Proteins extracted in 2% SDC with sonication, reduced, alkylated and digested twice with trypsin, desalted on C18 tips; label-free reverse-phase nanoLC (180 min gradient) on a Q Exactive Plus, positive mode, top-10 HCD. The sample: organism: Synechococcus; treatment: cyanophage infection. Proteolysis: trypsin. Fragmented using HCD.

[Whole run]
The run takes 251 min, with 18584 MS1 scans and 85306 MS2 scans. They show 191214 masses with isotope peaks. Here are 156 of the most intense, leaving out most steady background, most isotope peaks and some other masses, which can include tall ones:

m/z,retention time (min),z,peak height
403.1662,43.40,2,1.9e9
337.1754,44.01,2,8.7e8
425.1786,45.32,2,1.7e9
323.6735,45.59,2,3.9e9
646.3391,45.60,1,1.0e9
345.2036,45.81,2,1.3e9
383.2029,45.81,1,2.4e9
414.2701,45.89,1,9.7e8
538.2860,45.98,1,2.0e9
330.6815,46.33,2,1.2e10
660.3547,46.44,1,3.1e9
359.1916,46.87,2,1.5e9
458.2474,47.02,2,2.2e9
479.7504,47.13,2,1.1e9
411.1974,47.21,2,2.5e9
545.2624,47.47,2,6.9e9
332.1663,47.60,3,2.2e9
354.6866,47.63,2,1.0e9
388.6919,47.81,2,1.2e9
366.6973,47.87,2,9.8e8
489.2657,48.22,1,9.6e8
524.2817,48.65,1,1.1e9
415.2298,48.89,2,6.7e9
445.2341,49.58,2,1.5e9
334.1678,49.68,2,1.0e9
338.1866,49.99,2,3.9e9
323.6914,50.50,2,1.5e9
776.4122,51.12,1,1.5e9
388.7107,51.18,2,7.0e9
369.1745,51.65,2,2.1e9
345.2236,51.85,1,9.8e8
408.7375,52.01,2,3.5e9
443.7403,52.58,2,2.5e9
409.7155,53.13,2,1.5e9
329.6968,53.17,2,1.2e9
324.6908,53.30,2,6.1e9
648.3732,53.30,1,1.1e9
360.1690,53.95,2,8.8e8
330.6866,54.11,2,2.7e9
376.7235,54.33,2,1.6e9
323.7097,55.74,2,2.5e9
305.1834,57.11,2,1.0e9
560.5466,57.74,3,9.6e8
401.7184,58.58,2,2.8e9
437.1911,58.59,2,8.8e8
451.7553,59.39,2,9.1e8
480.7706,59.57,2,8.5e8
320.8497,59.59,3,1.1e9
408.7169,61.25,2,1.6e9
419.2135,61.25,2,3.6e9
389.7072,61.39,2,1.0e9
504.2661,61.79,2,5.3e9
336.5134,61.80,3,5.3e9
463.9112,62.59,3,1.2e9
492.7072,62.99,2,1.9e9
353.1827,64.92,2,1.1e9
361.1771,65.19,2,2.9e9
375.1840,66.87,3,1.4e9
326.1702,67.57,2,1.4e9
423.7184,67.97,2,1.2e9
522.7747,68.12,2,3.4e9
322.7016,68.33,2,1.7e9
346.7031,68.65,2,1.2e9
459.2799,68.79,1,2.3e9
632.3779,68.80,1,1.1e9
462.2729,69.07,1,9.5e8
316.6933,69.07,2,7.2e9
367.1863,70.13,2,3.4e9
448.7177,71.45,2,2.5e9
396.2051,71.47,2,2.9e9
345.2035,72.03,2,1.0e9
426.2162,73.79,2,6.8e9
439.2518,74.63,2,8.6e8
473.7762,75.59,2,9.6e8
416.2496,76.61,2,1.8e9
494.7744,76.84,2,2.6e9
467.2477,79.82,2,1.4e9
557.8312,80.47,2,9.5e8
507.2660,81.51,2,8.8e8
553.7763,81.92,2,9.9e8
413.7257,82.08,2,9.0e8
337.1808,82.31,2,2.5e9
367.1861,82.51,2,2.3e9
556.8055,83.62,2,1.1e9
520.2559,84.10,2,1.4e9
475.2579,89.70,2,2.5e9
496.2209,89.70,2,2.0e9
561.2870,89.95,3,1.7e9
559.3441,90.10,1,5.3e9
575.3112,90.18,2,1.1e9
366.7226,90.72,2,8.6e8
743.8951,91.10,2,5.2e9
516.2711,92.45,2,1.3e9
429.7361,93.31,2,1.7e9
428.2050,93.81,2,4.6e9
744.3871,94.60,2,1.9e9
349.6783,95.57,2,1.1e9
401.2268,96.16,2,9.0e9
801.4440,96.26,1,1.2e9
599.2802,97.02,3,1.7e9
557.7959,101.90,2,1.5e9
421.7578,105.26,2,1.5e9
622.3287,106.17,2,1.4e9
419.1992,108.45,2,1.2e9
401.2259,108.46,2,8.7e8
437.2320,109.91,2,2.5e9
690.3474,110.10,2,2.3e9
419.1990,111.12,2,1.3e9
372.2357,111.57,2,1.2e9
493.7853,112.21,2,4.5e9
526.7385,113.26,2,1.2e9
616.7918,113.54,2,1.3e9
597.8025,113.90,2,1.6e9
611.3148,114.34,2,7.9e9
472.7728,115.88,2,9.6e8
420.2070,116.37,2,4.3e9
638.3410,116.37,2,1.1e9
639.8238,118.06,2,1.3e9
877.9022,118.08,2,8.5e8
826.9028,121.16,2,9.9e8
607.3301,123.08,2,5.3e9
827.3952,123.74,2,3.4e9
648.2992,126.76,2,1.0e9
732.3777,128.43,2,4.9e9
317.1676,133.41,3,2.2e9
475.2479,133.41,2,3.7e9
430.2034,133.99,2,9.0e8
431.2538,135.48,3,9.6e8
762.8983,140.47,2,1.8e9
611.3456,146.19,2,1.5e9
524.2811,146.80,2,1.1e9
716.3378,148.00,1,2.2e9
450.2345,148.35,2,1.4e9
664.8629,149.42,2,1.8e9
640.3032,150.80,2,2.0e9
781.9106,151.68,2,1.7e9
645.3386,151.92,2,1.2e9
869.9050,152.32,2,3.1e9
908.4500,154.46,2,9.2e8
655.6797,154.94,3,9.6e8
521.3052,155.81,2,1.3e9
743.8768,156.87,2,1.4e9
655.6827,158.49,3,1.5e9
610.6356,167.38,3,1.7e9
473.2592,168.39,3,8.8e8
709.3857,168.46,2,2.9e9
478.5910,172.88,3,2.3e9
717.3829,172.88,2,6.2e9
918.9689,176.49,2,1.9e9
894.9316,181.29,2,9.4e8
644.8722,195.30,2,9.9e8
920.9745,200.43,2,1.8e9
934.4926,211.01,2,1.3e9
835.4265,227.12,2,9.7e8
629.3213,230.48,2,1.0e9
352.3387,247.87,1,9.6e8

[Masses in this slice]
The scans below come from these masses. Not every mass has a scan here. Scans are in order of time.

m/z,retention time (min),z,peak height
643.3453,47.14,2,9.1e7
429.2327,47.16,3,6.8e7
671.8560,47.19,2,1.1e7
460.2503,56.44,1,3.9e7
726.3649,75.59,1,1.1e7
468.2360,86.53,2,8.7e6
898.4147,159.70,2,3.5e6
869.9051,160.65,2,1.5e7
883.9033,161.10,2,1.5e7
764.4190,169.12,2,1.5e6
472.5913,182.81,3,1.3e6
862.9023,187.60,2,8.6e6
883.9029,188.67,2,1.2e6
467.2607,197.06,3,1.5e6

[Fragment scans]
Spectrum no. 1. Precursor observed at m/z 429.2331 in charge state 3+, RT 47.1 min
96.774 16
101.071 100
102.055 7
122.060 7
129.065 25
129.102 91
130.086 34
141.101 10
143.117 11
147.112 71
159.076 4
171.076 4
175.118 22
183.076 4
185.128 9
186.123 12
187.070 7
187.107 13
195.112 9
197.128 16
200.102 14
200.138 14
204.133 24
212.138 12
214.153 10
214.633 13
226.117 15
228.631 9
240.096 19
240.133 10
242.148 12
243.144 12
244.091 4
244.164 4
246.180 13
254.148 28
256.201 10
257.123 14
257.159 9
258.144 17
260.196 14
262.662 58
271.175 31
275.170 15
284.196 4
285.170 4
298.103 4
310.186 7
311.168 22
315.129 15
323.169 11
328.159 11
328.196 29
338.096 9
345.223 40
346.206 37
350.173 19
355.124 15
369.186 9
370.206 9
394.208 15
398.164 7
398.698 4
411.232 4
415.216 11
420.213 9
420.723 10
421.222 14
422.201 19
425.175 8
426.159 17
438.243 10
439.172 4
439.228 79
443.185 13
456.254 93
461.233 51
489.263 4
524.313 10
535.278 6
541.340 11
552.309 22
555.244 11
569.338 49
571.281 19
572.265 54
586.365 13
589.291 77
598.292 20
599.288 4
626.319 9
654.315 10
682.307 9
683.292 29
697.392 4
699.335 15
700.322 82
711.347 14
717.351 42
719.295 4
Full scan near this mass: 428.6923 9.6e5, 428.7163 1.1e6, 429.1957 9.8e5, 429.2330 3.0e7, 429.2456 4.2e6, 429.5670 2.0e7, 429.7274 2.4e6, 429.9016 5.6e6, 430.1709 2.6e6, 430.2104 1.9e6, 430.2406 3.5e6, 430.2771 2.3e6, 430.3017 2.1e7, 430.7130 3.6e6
Peak identities: 147.112 is y1, 275.170 is y2, 346.206 is y3, 461.233 is y4, 589.291 is y5, 717.351 is y6, 200.138 is b2, 328.196 is b3, 456.254 is b4, 228.631 is b4 2+, 569.338 is b5, 285.170 is b5 2+, 697.392 is b6, 129.102 is y1-H2O, 130.086 is y1-NH3, 257.159 is y2-H2O, 258.144 is y2-NH3, 571.281 is y5-H2O, 572.265 is y5-NH3, 699.335 is y6-H2O, 700.322 is y6-NH3, 350.173 is y6-H2O 2+, 310.186 is b3-H2O, 311.168 is b3-NH3, 438.243 is b4-H2O, 439.228 is b4-NH3, 552.309 is b5-NH3, 541.340 is a5, 159.076 is int. DA-CO, 187.070 is int. DA, 200.102 is int. AQ, 214.153 is int. QI-CO, 242.148 is int. QI, 244.091 is int. QD, 257.123 is int. QQ, 315.129 is int. QDA, 328.159 is int. AQQ, 370.206 is int. QQI, 443.185 is int. QQDA, 101.071 is imm(Q)
Candidate: KAQQIQQDAQK
Conf.: 0.99
Competing matches: nothing close

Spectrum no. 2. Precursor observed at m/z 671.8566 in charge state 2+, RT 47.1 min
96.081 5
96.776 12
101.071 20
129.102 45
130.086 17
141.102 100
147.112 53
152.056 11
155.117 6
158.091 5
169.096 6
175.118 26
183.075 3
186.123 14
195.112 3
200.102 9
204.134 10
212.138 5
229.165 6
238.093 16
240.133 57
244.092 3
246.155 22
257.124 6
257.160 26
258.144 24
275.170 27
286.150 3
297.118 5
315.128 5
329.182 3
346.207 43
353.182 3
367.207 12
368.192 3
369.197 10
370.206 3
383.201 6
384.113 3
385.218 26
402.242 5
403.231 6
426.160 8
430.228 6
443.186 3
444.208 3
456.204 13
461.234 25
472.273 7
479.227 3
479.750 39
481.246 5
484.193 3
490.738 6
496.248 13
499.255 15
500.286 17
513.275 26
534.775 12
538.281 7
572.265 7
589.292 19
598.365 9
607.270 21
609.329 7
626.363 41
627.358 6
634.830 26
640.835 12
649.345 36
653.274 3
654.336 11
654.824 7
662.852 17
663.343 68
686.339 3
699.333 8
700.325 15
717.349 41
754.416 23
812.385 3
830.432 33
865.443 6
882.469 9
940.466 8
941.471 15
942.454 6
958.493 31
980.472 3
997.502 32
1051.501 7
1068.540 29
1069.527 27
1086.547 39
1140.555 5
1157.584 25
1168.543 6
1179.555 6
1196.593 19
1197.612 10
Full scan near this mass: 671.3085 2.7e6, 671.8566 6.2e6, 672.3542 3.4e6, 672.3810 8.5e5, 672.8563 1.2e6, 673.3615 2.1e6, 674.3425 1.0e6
Peak identities: 147.112 is y1, 275.170 is y2, 346.207 is y3, 461.234 is y4, 589.292 is y5, 717.349 is y6, 830.432 is y7, 958.493 is y8, 479.750 is y8 2+, 1086.547 is y9, 1157.584 is y10, 186.123 is b1, 257.160 is b2, 385.218 is b3, 513.275 is b4, 626.363 is b5, 754.416 is b6, 882.469 is b7, 997.502 is b8, 499.255 is b8 2+, 1068.540 is b9, 534.775 is b9 2+, 1196.593 is b10, 129.102 is y1-H2O, 130.086 is y1-NH3, 258.144 is y2-NH3, 329.182 is y3-NH3, 444.208 is y4-NH3, 572.265 is y5-NH3, 699.333 is y6-H2O, 700.325 is y6-NH3, 941.471 is y8-NH3, 1069.527 is y9-NH3, 1140.555 is y10-NH3, 240.133 is b2-NH3, 367.207 is b3-H2O, 368.192 is b3-NH3, 496.248 is b4-NH3, 609.329 is b5-NH3, 369.197 is b6-NH3 2+, 865.443 is b7-NH3, 980.472 is b8-NH3, 490.738 is b8-NH3 2+, 229.165 is a2, 598.365 is a5, 662.852 is precursor-H2O 2+, 663.343 is precursor-NH3 2+, 200.102 is int. AQ, 244.092 is int. QD, 257.124 is int. QQ, 315.128 is int. QDA, 370.206 is int. QQI, 443.186 is int. QQDA, 101.071 is imm(Q)
Candidate: (cam)-KAQQIQQDAQK
Conf.: 0.45
Competing matches: K(cam)AQQIQQDAQK, probability 0.40

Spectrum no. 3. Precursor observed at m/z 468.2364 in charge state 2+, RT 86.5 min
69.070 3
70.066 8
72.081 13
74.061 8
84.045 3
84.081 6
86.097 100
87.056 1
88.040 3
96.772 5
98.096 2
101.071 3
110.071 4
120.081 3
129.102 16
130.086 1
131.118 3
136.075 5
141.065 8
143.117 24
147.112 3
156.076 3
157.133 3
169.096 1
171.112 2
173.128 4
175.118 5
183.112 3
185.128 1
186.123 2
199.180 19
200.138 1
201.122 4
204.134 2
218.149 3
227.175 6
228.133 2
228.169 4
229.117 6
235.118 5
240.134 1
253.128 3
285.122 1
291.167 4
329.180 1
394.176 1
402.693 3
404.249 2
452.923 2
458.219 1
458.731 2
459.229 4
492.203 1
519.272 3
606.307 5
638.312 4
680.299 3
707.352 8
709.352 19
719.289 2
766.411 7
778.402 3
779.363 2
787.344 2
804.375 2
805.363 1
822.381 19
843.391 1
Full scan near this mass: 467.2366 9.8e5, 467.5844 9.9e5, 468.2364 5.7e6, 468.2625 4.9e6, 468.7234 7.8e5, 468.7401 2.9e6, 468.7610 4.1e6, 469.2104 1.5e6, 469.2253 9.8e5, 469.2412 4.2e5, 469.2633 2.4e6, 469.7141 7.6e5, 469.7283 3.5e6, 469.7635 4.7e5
Peak identities: 147.112 is y1, 204.134 is y2, 291.167 is y3, 404.249 is y4, 519.272 is y5, 606.307 is y6, 707.352 is y7, 822.381 is y8, 229.117 is b2, 129.102 is y1-H2O, 130.086 is y1-NH3, 186.123 is y2-H2O, 804.375 is y8-H2O, 805.363 is y8-NH3, 402.693 is y8-H2O 2+, 201.122 is a2, 459.229 is precursor-H2O 2+, 74.061 is imm(T), 84.081 is imm(K-NH3), 86.097 is imm(L/I), 88.040 is imm(D)
Candidate: LN(deam)TSDLSGK
Conf.: 0.99
Competing matches: nothing close

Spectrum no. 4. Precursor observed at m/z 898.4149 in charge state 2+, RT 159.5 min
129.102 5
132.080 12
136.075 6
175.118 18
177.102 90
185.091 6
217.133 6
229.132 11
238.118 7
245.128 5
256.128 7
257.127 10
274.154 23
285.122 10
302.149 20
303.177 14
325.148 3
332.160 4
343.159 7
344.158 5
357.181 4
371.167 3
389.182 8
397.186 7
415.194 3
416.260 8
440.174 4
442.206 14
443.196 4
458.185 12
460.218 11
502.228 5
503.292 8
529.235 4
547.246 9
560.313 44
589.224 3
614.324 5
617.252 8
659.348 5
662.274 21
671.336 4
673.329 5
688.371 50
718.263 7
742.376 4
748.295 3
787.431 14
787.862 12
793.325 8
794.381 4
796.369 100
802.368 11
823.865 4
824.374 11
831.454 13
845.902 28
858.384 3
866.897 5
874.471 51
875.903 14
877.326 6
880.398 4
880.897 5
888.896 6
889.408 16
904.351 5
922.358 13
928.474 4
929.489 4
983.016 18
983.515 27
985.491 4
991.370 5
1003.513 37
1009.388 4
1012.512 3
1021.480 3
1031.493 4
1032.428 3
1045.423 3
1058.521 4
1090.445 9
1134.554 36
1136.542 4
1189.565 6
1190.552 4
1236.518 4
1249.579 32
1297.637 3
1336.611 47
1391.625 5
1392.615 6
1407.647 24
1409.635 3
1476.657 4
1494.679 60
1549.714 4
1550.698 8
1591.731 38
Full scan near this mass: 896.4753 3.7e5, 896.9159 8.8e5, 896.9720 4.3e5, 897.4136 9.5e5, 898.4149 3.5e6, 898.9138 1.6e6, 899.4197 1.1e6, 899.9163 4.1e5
Peak identities: 175.118 is y1, 303.177 is y2, 416.260 is y3, 503.292 is y4, 560.313 is y5, 688.371 is y6, 874.471 is y8, 1003.513 is y9, 1134.554 is y10, 1249.579 is y11, 1336.611 is y12, 1407.647 is y13, 1494.679 is y14, 1591.731 is y15, 796.369 is y15 2+, 302.149 is b2, 389.182 is b3, 460.218 is b4, 547.246 is b5, 662.274 is b6, 922.358 is b8, 1009.388 is b9, 1236.518 is b11, 787.862 is y15-NH3 2+, 371.167 is b3-H2O, 442.206 is b4-H2O, 529.235 is b5-H2O, 904.351 is b8-H2O, 991.370 is b9-H2O, 1090.445 is b10-H2O, 177.102 is a1, 274.154 is a2, 889.408 is precursor-H2O 2+, 185.091 is int. PS, 238.118 is int. PSA-H2O, 256.128 is int. PSA, 343.159 is int. PSAS, 458.185 is int. PSASD, 589.224 is int. PSASDM
Candidate: (cam)-FPSASDMESVQGSIQR
Conf.: 0.40
Competing matches: nothing close

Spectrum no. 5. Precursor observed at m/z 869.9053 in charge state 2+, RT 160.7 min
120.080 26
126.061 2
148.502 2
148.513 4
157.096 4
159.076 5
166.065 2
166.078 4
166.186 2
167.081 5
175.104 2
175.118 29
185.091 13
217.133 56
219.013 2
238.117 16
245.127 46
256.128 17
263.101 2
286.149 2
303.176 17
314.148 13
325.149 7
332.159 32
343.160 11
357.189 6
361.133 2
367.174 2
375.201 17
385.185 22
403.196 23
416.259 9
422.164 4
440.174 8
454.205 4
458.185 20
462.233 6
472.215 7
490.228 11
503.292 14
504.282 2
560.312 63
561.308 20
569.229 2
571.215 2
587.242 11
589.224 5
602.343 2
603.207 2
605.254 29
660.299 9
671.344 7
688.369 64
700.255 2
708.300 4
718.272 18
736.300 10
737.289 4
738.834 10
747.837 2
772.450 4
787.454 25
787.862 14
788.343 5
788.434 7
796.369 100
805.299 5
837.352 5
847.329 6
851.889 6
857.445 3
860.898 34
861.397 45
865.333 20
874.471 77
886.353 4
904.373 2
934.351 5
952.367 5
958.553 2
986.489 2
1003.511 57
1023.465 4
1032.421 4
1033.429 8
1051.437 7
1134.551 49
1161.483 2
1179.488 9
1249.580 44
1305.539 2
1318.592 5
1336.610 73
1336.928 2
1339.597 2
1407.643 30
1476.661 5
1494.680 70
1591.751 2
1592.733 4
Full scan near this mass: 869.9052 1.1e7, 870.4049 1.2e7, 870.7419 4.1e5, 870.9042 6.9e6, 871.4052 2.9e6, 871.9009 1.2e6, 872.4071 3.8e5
Peak identities: 175.118 is y1, 303.176 is y2, 416.259 is y3, 503.292 is y4, 560.312 is y5, 688.369 is y6, 874.471 is y8, 1003.511 is y9, 1134.551 is y10, 1249.580 is y11, 1336.610 is y12, 1407.643 is y13, 1494.680 is y14, 747.837 is y14 2+, 796.369 is y15 2+, 245.127 is b2, 332.159 is b3, 403.196 is b4, 490.228 is b5, 605.254 is b6, 736.300 is b7, 865.333 is b8, 952.367 is b9, 1051.437 is b10, 1179.488 is b11, 286.149 is y2-NH3, 671.344 is y6-NH3, 857.445 is y8-NH3, 986.489 is y9-NH3, 1318.592 is y12-H2O, 660.299 is y12-NH3 2+, 1476.661 is y14-H2O, 738.834 is y14-H2O 2+, 787.862 is y15-NH3 2+, 314.148 is b3-H2O, 385.185 is b4-H2O, 472.215 is b5-H2O, 587.242 is b6-H2O, 847.329 is b8-H2O, 934.351 is b9-H2O, 1033.429 is b10-H2O, 1161.483 is b11-H2O, 1305.539 is b13-H2O, 217.133 is a2, 375.201 is a4, 462.233 is a5, 708.300 is a7, 860.898 is precursor-H2O 2+, 861.397 is precursor-NH3 2+, 157.096 is int. PS-CO, 159.076 is int. SA, 167.081 is int. PS-H2O, 185.091 is int. PS, 238.117 is int. PSA-H2O, 256.128 is int. PSA, 343.160 is int. PSAS, 361.133 is int. SASD, 458.185 is int. PSASD, 589.224 is int. PSASDM, 120.080 is imm(F)
Candidate: FPSASDMESVQGSIQR
Conf.: 0.99
Competing matches: nothing close

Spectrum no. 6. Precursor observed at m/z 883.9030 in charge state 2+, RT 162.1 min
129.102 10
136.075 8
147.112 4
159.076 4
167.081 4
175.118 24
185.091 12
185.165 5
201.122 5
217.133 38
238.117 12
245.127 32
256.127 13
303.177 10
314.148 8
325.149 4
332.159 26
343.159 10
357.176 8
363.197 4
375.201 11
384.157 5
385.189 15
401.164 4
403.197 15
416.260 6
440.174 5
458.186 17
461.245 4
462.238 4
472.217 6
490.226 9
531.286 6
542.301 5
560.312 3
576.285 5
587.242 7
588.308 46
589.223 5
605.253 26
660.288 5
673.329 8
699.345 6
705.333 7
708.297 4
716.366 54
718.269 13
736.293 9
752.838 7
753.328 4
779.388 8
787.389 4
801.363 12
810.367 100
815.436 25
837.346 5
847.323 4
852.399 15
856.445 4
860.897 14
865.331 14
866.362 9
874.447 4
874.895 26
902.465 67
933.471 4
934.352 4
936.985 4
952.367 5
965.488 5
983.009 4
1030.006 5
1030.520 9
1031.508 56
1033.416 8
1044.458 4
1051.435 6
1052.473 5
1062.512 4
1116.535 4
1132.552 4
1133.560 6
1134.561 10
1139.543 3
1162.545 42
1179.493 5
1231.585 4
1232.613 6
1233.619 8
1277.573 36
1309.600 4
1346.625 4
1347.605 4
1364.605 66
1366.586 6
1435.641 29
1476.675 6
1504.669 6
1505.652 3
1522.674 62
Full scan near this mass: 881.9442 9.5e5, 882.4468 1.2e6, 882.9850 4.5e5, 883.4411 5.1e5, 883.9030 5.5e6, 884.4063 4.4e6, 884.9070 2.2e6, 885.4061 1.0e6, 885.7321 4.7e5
Compared with scan 5, this peptide measures about 28.00 Da heavier. The peaks in common include scan 5's b7, b8, b9, b10, b11, y1, y2 and y3. Moved by the same mass: that scan's y4 to 531.286, y5 to 588.308, y6 to 716.366, y8 to 902.465, y9 to 1031.508.
Peak identities: 175.118 is y1, 303.177 is y2, 416.260 is y3, 531.286 is y4, 588.308 is y5, 716.366 is y6, 815.436 is y7, 902.465 is y8, 1031.508 is y9, 1162.545 is y10, 1277.573 is y11, 1364.605 is y12, 1435.641 is y13, 1522.674 is y14, 810.367 is y15 2+, 245.127 is b2, 332.159 is b3, 403.197 is b4, 490.226 is b5, 605.253 is b6, 736.293 is b7, 865.331 is b8, 952.367 is b9, 1051.435 is b10, 1179.493 is b11, 699.345 is y6-NH3, 1504.669 is y14-H2O, 1505.652 is y14-NH3, 752.838 is y14-H2O 2+, 753.328 is y14-NH3 2+, 801.363 is y15-H2O 2+, 314.148 is b3-H2O, 385.189 is b4-H2O, 472.217 is b5-H2O, 587.242 is b6-H2O, 847.323 is b8-H2O, 934.352 is b9-H2O, 1033.416 is b10-H2O, 217.133 is a2, 375.201 is a4, 708.297 is a7, 837.346 is a8, 874.895 is precursor-H2O 2+, 159.076 is int. SA, 167.081 is int. PS-H2O, 185.091 is int. PS, 238.117 is int. PSA-H2O, 256.127 is int. PSA, 343.159 is int. PSAS, 357.176 is int. S(fo)IQ, 458.186 is int. PSASD, 589.223 is int. PSASDM
Candidate: FPSASDMESVQGS(fo)IQR
Conf.: 0.90
Competing matches: nothing close

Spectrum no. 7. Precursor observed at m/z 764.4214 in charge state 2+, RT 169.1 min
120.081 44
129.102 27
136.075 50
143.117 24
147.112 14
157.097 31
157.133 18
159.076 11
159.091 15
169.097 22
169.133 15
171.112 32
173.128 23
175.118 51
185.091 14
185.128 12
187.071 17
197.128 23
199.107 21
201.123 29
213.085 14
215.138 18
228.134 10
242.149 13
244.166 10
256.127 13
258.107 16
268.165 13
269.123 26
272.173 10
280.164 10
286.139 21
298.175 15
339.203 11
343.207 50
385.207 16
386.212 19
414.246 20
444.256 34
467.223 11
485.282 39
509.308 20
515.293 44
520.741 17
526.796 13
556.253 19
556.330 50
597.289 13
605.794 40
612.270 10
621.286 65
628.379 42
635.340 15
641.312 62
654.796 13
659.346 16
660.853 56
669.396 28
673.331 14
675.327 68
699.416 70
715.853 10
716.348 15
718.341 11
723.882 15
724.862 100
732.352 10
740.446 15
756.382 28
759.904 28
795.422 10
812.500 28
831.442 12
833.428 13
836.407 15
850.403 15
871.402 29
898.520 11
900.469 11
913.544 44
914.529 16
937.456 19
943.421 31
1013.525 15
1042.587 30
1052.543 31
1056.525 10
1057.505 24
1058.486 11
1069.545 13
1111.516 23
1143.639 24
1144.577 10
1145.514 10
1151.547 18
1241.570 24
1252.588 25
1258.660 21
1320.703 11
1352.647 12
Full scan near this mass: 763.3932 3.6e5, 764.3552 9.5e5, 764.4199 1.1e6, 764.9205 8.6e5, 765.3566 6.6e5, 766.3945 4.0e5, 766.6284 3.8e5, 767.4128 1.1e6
Peak identities: 175.118 is y1, 343.207 is y3, 444.256 is y4, 515.293 is y5, 628.379 is y6, 699.416 is y7, 812.500 is y8, 913.544 is y9, 1042.587 is y10, 1143.639 is y11, 1258.660 is y12, 157.097 is b2, 385.207 is b4, 716.348 is b7, 900.469 is b9, 597.289 is b6-H2O, 129.102 is a2, 286.139 is int. GLD
Candidate: VGLDTETLALATPAR
Conf.: 0.99
Competing matches: nothing close

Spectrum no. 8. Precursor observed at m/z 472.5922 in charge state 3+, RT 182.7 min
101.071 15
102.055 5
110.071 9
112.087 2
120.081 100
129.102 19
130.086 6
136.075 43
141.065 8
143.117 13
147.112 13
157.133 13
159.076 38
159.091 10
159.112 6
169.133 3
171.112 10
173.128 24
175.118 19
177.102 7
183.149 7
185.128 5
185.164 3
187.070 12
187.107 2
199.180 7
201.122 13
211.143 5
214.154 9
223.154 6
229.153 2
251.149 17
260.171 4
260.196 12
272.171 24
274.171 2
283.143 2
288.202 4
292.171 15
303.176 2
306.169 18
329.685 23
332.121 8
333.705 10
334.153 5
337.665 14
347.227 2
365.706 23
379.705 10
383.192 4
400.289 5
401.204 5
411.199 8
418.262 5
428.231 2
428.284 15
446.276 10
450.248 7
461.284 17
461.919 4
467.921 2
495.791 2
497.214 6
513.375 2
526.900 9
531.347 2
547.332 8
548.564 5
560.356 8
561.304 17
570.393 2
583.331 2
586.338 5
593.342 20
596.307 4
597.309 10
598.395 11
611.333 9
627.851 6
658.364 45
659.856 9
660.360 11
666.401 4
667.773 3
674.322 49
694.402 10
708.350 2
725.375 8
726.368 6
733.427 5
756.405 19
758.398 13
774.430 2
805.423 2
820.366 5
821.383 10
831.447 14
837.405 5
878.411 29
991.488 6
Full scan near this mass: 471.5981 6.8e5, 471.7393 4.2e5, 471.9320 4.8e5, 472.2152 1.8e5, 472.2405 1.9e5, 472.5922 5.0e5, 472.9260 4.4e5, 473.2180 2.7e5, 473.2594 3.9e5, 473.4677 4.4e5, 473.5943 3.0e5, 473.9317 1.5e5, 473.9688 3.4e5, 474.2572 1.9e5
Peak identities: 175.118 is y1, 288.202 is y2, 658.364 is y5, 329.685 is y5 2+, 586.338 is y9 2+, 659.856 is y10 2+, 611.333 is b5, 306.169 is b5 2+, 758.398 is b6, 379.705 is b6 2+, 428.231 is b7 2+, 547.332 is b5-CH4SO, 694.402 is b6-CH4SO, 112.087 is imm(R-NH3), 120.081 is imm(F), 159.091 is imm(W), 660.360 is y10 2+ isotope
Candidate: PM(ox)RPLFPSWLR
Conf.: 0.98
Competing matches: nothing close

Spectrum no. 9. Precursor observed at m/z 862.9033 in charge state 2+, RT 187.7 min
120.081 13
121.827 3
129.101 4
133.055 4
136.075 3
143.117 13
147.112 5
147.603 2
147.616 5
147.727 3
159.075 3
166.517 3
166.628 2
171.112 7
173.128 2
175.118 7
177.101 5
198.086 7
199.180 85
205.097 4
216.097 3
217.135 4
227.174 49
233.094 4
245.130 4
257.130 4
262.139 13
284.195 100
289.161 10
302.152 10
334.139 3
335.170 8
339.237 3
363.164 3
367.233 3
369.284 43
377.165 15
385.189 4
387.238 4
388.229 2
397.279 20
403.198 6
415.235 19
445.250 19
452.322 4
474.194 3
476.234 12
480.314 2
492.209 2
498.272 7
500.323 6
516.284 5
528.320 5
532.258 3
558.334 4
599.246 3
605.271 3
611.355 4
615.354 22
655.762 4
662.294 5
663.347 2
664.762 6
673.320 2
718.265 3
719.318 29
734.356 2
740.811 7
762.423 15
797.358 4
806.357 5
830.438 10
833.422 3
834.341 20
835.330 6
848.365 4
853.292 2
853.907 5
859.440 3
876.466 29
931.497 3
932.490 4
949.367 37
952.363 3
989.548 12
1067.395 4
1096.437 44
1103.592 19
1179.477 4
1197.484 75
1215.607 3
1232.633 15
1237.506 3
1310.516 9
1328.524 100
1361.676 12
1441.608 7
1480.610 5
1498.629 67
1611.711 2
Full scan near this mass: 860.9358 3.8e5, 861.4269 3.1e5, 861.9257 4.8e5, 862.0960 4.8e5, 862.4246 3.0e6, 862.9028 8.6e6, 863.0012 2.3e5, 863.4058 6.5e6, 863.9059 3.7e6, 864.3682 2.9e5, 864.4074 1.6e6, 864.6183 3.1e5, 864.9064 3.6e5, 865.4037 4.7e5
Peak identities: nothing assigned
Candidate: no peptide assigned

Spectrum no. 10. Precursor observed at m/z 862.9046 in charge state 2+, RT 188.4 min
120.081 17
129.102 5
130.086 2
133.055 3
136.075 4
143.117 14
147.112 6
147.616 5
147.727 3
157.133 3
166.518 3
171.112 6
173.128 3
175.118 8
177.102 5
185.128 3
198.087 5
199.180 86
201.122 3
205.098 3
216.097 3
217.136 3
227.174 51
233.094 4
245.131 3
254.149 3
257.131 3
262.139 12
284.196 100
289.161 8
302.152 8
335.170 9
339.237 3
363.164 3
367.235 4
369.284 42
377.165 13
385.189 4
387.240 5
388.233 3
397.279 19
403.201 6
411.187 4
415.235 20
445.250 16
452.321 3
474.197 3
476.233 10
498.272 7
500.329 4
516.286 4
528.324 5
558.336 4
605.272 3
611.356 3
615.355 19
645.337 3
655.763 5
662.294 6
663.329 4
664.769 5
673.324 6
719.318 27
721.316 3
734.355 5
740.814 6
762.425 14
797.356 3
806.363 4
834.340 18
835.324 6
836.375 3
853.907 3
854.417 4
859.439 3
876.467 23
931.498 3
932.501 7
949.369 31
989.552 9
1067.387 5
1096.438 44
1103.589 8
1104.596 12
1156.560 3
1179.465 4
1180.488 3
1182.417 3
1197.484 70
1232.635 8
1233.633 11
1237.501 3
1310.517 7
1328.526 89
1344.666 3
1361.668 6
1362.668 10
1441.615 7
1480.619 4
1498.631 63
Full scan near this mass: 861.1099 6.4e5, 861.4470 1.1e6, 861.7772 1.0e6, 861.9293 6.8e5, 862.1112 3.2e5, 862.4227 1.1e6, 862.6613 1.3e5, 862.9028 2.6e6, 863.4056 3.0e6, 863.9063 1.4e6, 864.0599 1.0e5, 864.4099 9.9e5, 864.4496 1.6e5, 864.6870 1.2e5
Peak identities: nothing assigned
Candidate: no peptide assigned

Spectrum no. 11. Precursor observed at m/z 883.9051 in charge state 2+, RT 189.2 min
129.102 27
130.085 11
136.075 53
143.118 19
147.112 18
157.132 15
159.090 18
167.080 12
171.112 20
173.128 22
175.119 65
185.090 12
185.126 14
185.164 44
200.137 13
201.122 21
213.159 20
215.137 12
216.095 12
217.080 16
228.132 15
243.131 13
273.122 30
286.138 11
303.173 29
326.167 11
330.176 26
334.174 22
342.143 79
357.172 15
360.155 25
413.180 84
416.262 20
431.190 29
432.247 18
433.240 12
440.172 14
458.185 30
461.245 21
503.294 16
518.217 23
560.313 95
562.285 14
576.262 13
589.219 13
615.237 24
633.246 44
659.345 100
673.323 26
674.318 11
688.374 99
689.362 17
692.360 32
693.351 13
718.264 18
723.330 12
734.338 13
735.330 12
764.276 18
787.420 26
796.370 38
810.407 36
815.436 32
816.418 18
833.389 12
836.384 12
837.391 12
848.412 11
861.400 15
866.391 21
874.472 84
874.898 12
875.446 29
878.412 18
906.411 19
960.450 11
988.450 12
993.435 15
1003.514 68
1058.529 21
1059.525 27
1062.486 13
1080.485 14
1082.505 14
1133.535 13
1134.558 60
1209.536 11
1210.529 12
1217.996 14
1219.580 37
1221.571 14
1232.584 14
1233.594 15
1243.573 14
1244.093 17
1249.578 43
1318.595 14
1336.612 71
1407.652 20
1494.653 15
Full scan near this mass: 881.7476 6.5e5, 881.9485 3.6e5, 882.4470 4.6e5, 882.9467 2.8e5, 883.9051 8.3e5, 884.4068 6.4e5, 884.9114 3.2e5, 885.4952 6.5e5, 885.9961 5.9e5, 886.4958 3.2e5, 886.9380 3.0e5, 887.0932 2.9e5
Same precursor as scan 6, but 27 min later. A modification may sit on another residue here, which would move the fragments between the two sites. Recurring here: that scan's y1, y2 and y3.
Peak identities: 175.119 is y1, 303.173 is y2, 416.262 is y3, 503.294 is y4, 560.313 is y5, 688.374 is y6, 874.472 is y8, 1003.514 is y9, 1134.558 is y10, 1249.578 is y11, 1336.612 is y12, 1407.652 is y13, 796.370 is y15 2+, 273.122 is b2, 360.155 is b3, 431.190 is b4, 518.217 is b5, 633.246 is b6, 1318.595 is y12-H2O, 342.143 is b3-H2O, 413.180 is b4-H2O, 615.237 is b6-H2O, 874.898 is precursor-H2O 2+, 167.080 is int. PS-H2O, 173.128 is int. SI-CO, 185.090 is int. PS, 200.137 is int. VQ-CO, 201.122 is int. SI, 217.080 is int. ES, 228.132 is int. VQ, 458.185 is int. PSASD
Candidate: (fo)-FPSASDMESVQGSIQR
Conf.: 0.90
Competing matches: nothing close

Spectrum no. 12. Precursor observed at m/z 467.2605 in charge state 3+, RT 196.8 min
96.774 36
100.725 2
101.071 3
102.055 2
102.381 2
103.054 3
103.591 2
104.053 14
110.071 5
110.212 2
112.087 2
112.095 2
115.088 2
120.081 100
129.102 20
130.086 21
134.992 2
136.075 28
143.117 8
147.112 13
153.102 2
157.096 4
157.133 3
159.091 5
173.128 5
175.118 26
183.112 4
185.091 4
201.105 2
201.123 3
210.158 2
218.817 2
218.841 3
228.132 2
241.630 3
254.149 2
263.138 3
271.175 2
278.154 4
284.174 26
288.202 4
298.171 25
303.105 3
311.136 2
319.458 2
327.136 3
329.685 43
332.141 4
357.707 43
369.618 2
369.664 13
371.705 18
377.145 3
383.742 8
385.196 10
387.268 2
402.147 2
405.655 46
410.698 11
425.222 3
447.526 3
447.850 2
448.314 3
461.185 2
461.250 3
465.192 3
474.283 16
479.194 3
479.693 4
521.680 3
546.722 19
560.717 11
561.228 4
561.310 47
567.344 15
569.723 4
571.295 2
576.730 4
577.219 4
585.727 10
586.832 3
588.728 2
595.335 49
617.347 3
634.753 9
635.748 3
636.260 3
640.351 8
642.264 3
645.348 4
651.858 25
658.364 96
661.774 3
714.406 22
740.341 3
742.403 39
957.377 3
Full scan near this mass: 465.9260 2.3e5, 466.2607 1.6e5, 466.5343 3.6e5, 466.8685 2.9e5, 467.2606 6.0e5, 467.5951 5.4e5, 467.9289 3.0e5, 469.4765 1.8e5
Compared with scan 8, this peptide measures about 16.00 Da lighter. The peaks in common include scan 8's y1, y2, y5 and y5 2+. Shifted by that mass, divided by the ion's charge: scan 8's b5 to 595.335, b5 2+ to 298.171, b6 to 742.403, b6 2+ to 371.705, y10 2+ to 651.858.
Peak identities: 175.118 is y1, 288.202 is y2, 474.283 is y3, 561.310 is y4, 658.364 is y5, 329.685 is y5 2+, 651.858 is y10 2+, 385.196 is b3, 241.630 is b4 2+, 595.335 is b5, 298.171 is b5 2+, 742.403 is b6, 371.705 is b6 2+, 271.175 is y2-NH3, 640.351 is y5-H2O, 201.105 is a2, 567.344 is a5, 714.406 is a6, 461.250 is precursor-H2O 3+, 157.096 is int. PS-CO, 185.091 is int. PS, 104.053 is imm(M), 112.087 is imm(R-NH3), 120.081 is imm(F), 159.091 is imm(W)
Candidate: PMRPLFPSWLR
Conf.: 0.99
Competing matches: nothing close

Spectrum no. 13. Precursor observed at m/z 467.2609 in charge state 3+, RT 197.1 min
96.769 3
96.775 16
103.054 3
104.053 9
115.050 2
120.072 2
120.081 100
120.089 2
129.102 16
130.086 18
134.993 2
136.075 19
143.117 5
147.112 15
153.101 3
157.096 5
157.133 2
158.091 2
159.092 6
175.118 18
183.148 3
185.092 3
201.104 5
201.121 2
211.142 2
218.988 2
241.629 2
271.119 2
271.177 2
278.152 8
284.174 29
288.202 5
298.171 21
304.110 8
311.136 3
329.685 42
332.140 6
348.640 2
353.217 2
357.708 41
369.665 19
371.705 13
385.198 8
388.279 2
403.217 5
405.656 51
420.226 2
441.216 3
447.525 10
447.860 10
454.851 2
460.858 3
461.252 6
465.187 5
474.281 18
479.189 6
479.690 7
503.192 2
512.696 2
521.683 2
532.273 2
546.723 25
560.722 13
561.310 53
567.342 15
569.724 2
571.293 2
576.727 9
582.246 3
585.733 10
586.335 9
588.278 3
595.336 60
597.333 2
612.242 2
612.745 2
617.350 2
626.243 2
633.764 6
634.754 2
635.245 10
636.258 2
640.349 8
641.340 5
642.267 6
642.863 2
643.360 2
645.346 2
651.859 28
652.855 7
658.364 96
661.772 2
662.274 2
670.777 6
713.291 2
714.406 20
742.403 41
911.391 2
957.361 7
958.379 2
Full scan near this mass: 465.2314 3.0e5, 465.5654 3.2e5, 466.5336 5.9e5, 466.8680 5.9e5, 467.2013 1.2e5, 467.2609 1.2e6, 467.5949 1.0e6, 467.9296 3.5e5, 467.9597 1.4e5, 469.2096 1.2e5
Same precursor as scan 12 and at about the same time. Recurring here: that scan's b6 2+, y1, y2, y3, y4, y5, y5 2+ and y10 2+.
Peak identities: 175.118 is y1, 288.202 is y2, 474.281 is y3, 561.310 is y4, 658.364 is y5, 329.685 is y5 2+, 403.217 is y6 2+, 586.335 is y9 2+, 651.859 is y10 2+, 385.198 is b3, 241.629 is b4 2+, 595.336 is b5, 298.171 is b5 2+, 742.403 is b6, 371.705 is b6 2+, 420.226 is b7 2+, 158.091 is y1-NH3, 271.177 is y2-NH3, 640.349 is y5-H2O, 641.340 is y5-NH3, 201.104 is a2, 567.342 is a5, 714.406 is a6, 461.252 is precursor-H2O 3+, 157.096 is int. PS-CO, 183.148 is int. PL-CO, 185.092 is int. PS, 211.142 is int. PL, 104.053 is imm(M), 120.081 is imm(F), 159.092 is imm(W)
Candidate: PMRPLFPSWLR
Conf.: 0.99
Competing matches: nothing close

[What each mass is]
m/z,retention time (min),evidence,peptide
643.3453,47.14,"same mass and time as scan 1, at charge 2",KAQQIQQDAQK
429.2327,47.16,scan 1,KAQQIQQDAQK
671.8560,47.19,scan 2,(cam)-KAQQIQQDAQK (site uncertain)
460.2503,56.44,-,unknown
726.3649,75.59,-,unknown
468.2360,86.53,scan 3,LN(deam)TSDLSGK
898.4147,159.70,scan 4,(cam)-FPSASDMESVQGSIQR (only a guess)
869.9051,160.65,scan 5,FPSASDMESVQGSIQR
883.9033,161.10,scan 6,FPSASDMESVQGS(fo)IQR
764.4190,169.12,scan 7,VGLDTETLALATPAR
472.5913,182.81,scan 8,PM(ox)RPLFPSWLR
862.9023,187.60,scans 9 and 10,unknown
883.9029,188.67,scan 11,(fo)-FPSASDMESVQGSIQR
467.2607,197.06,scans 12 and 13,PMRPLFPSWLR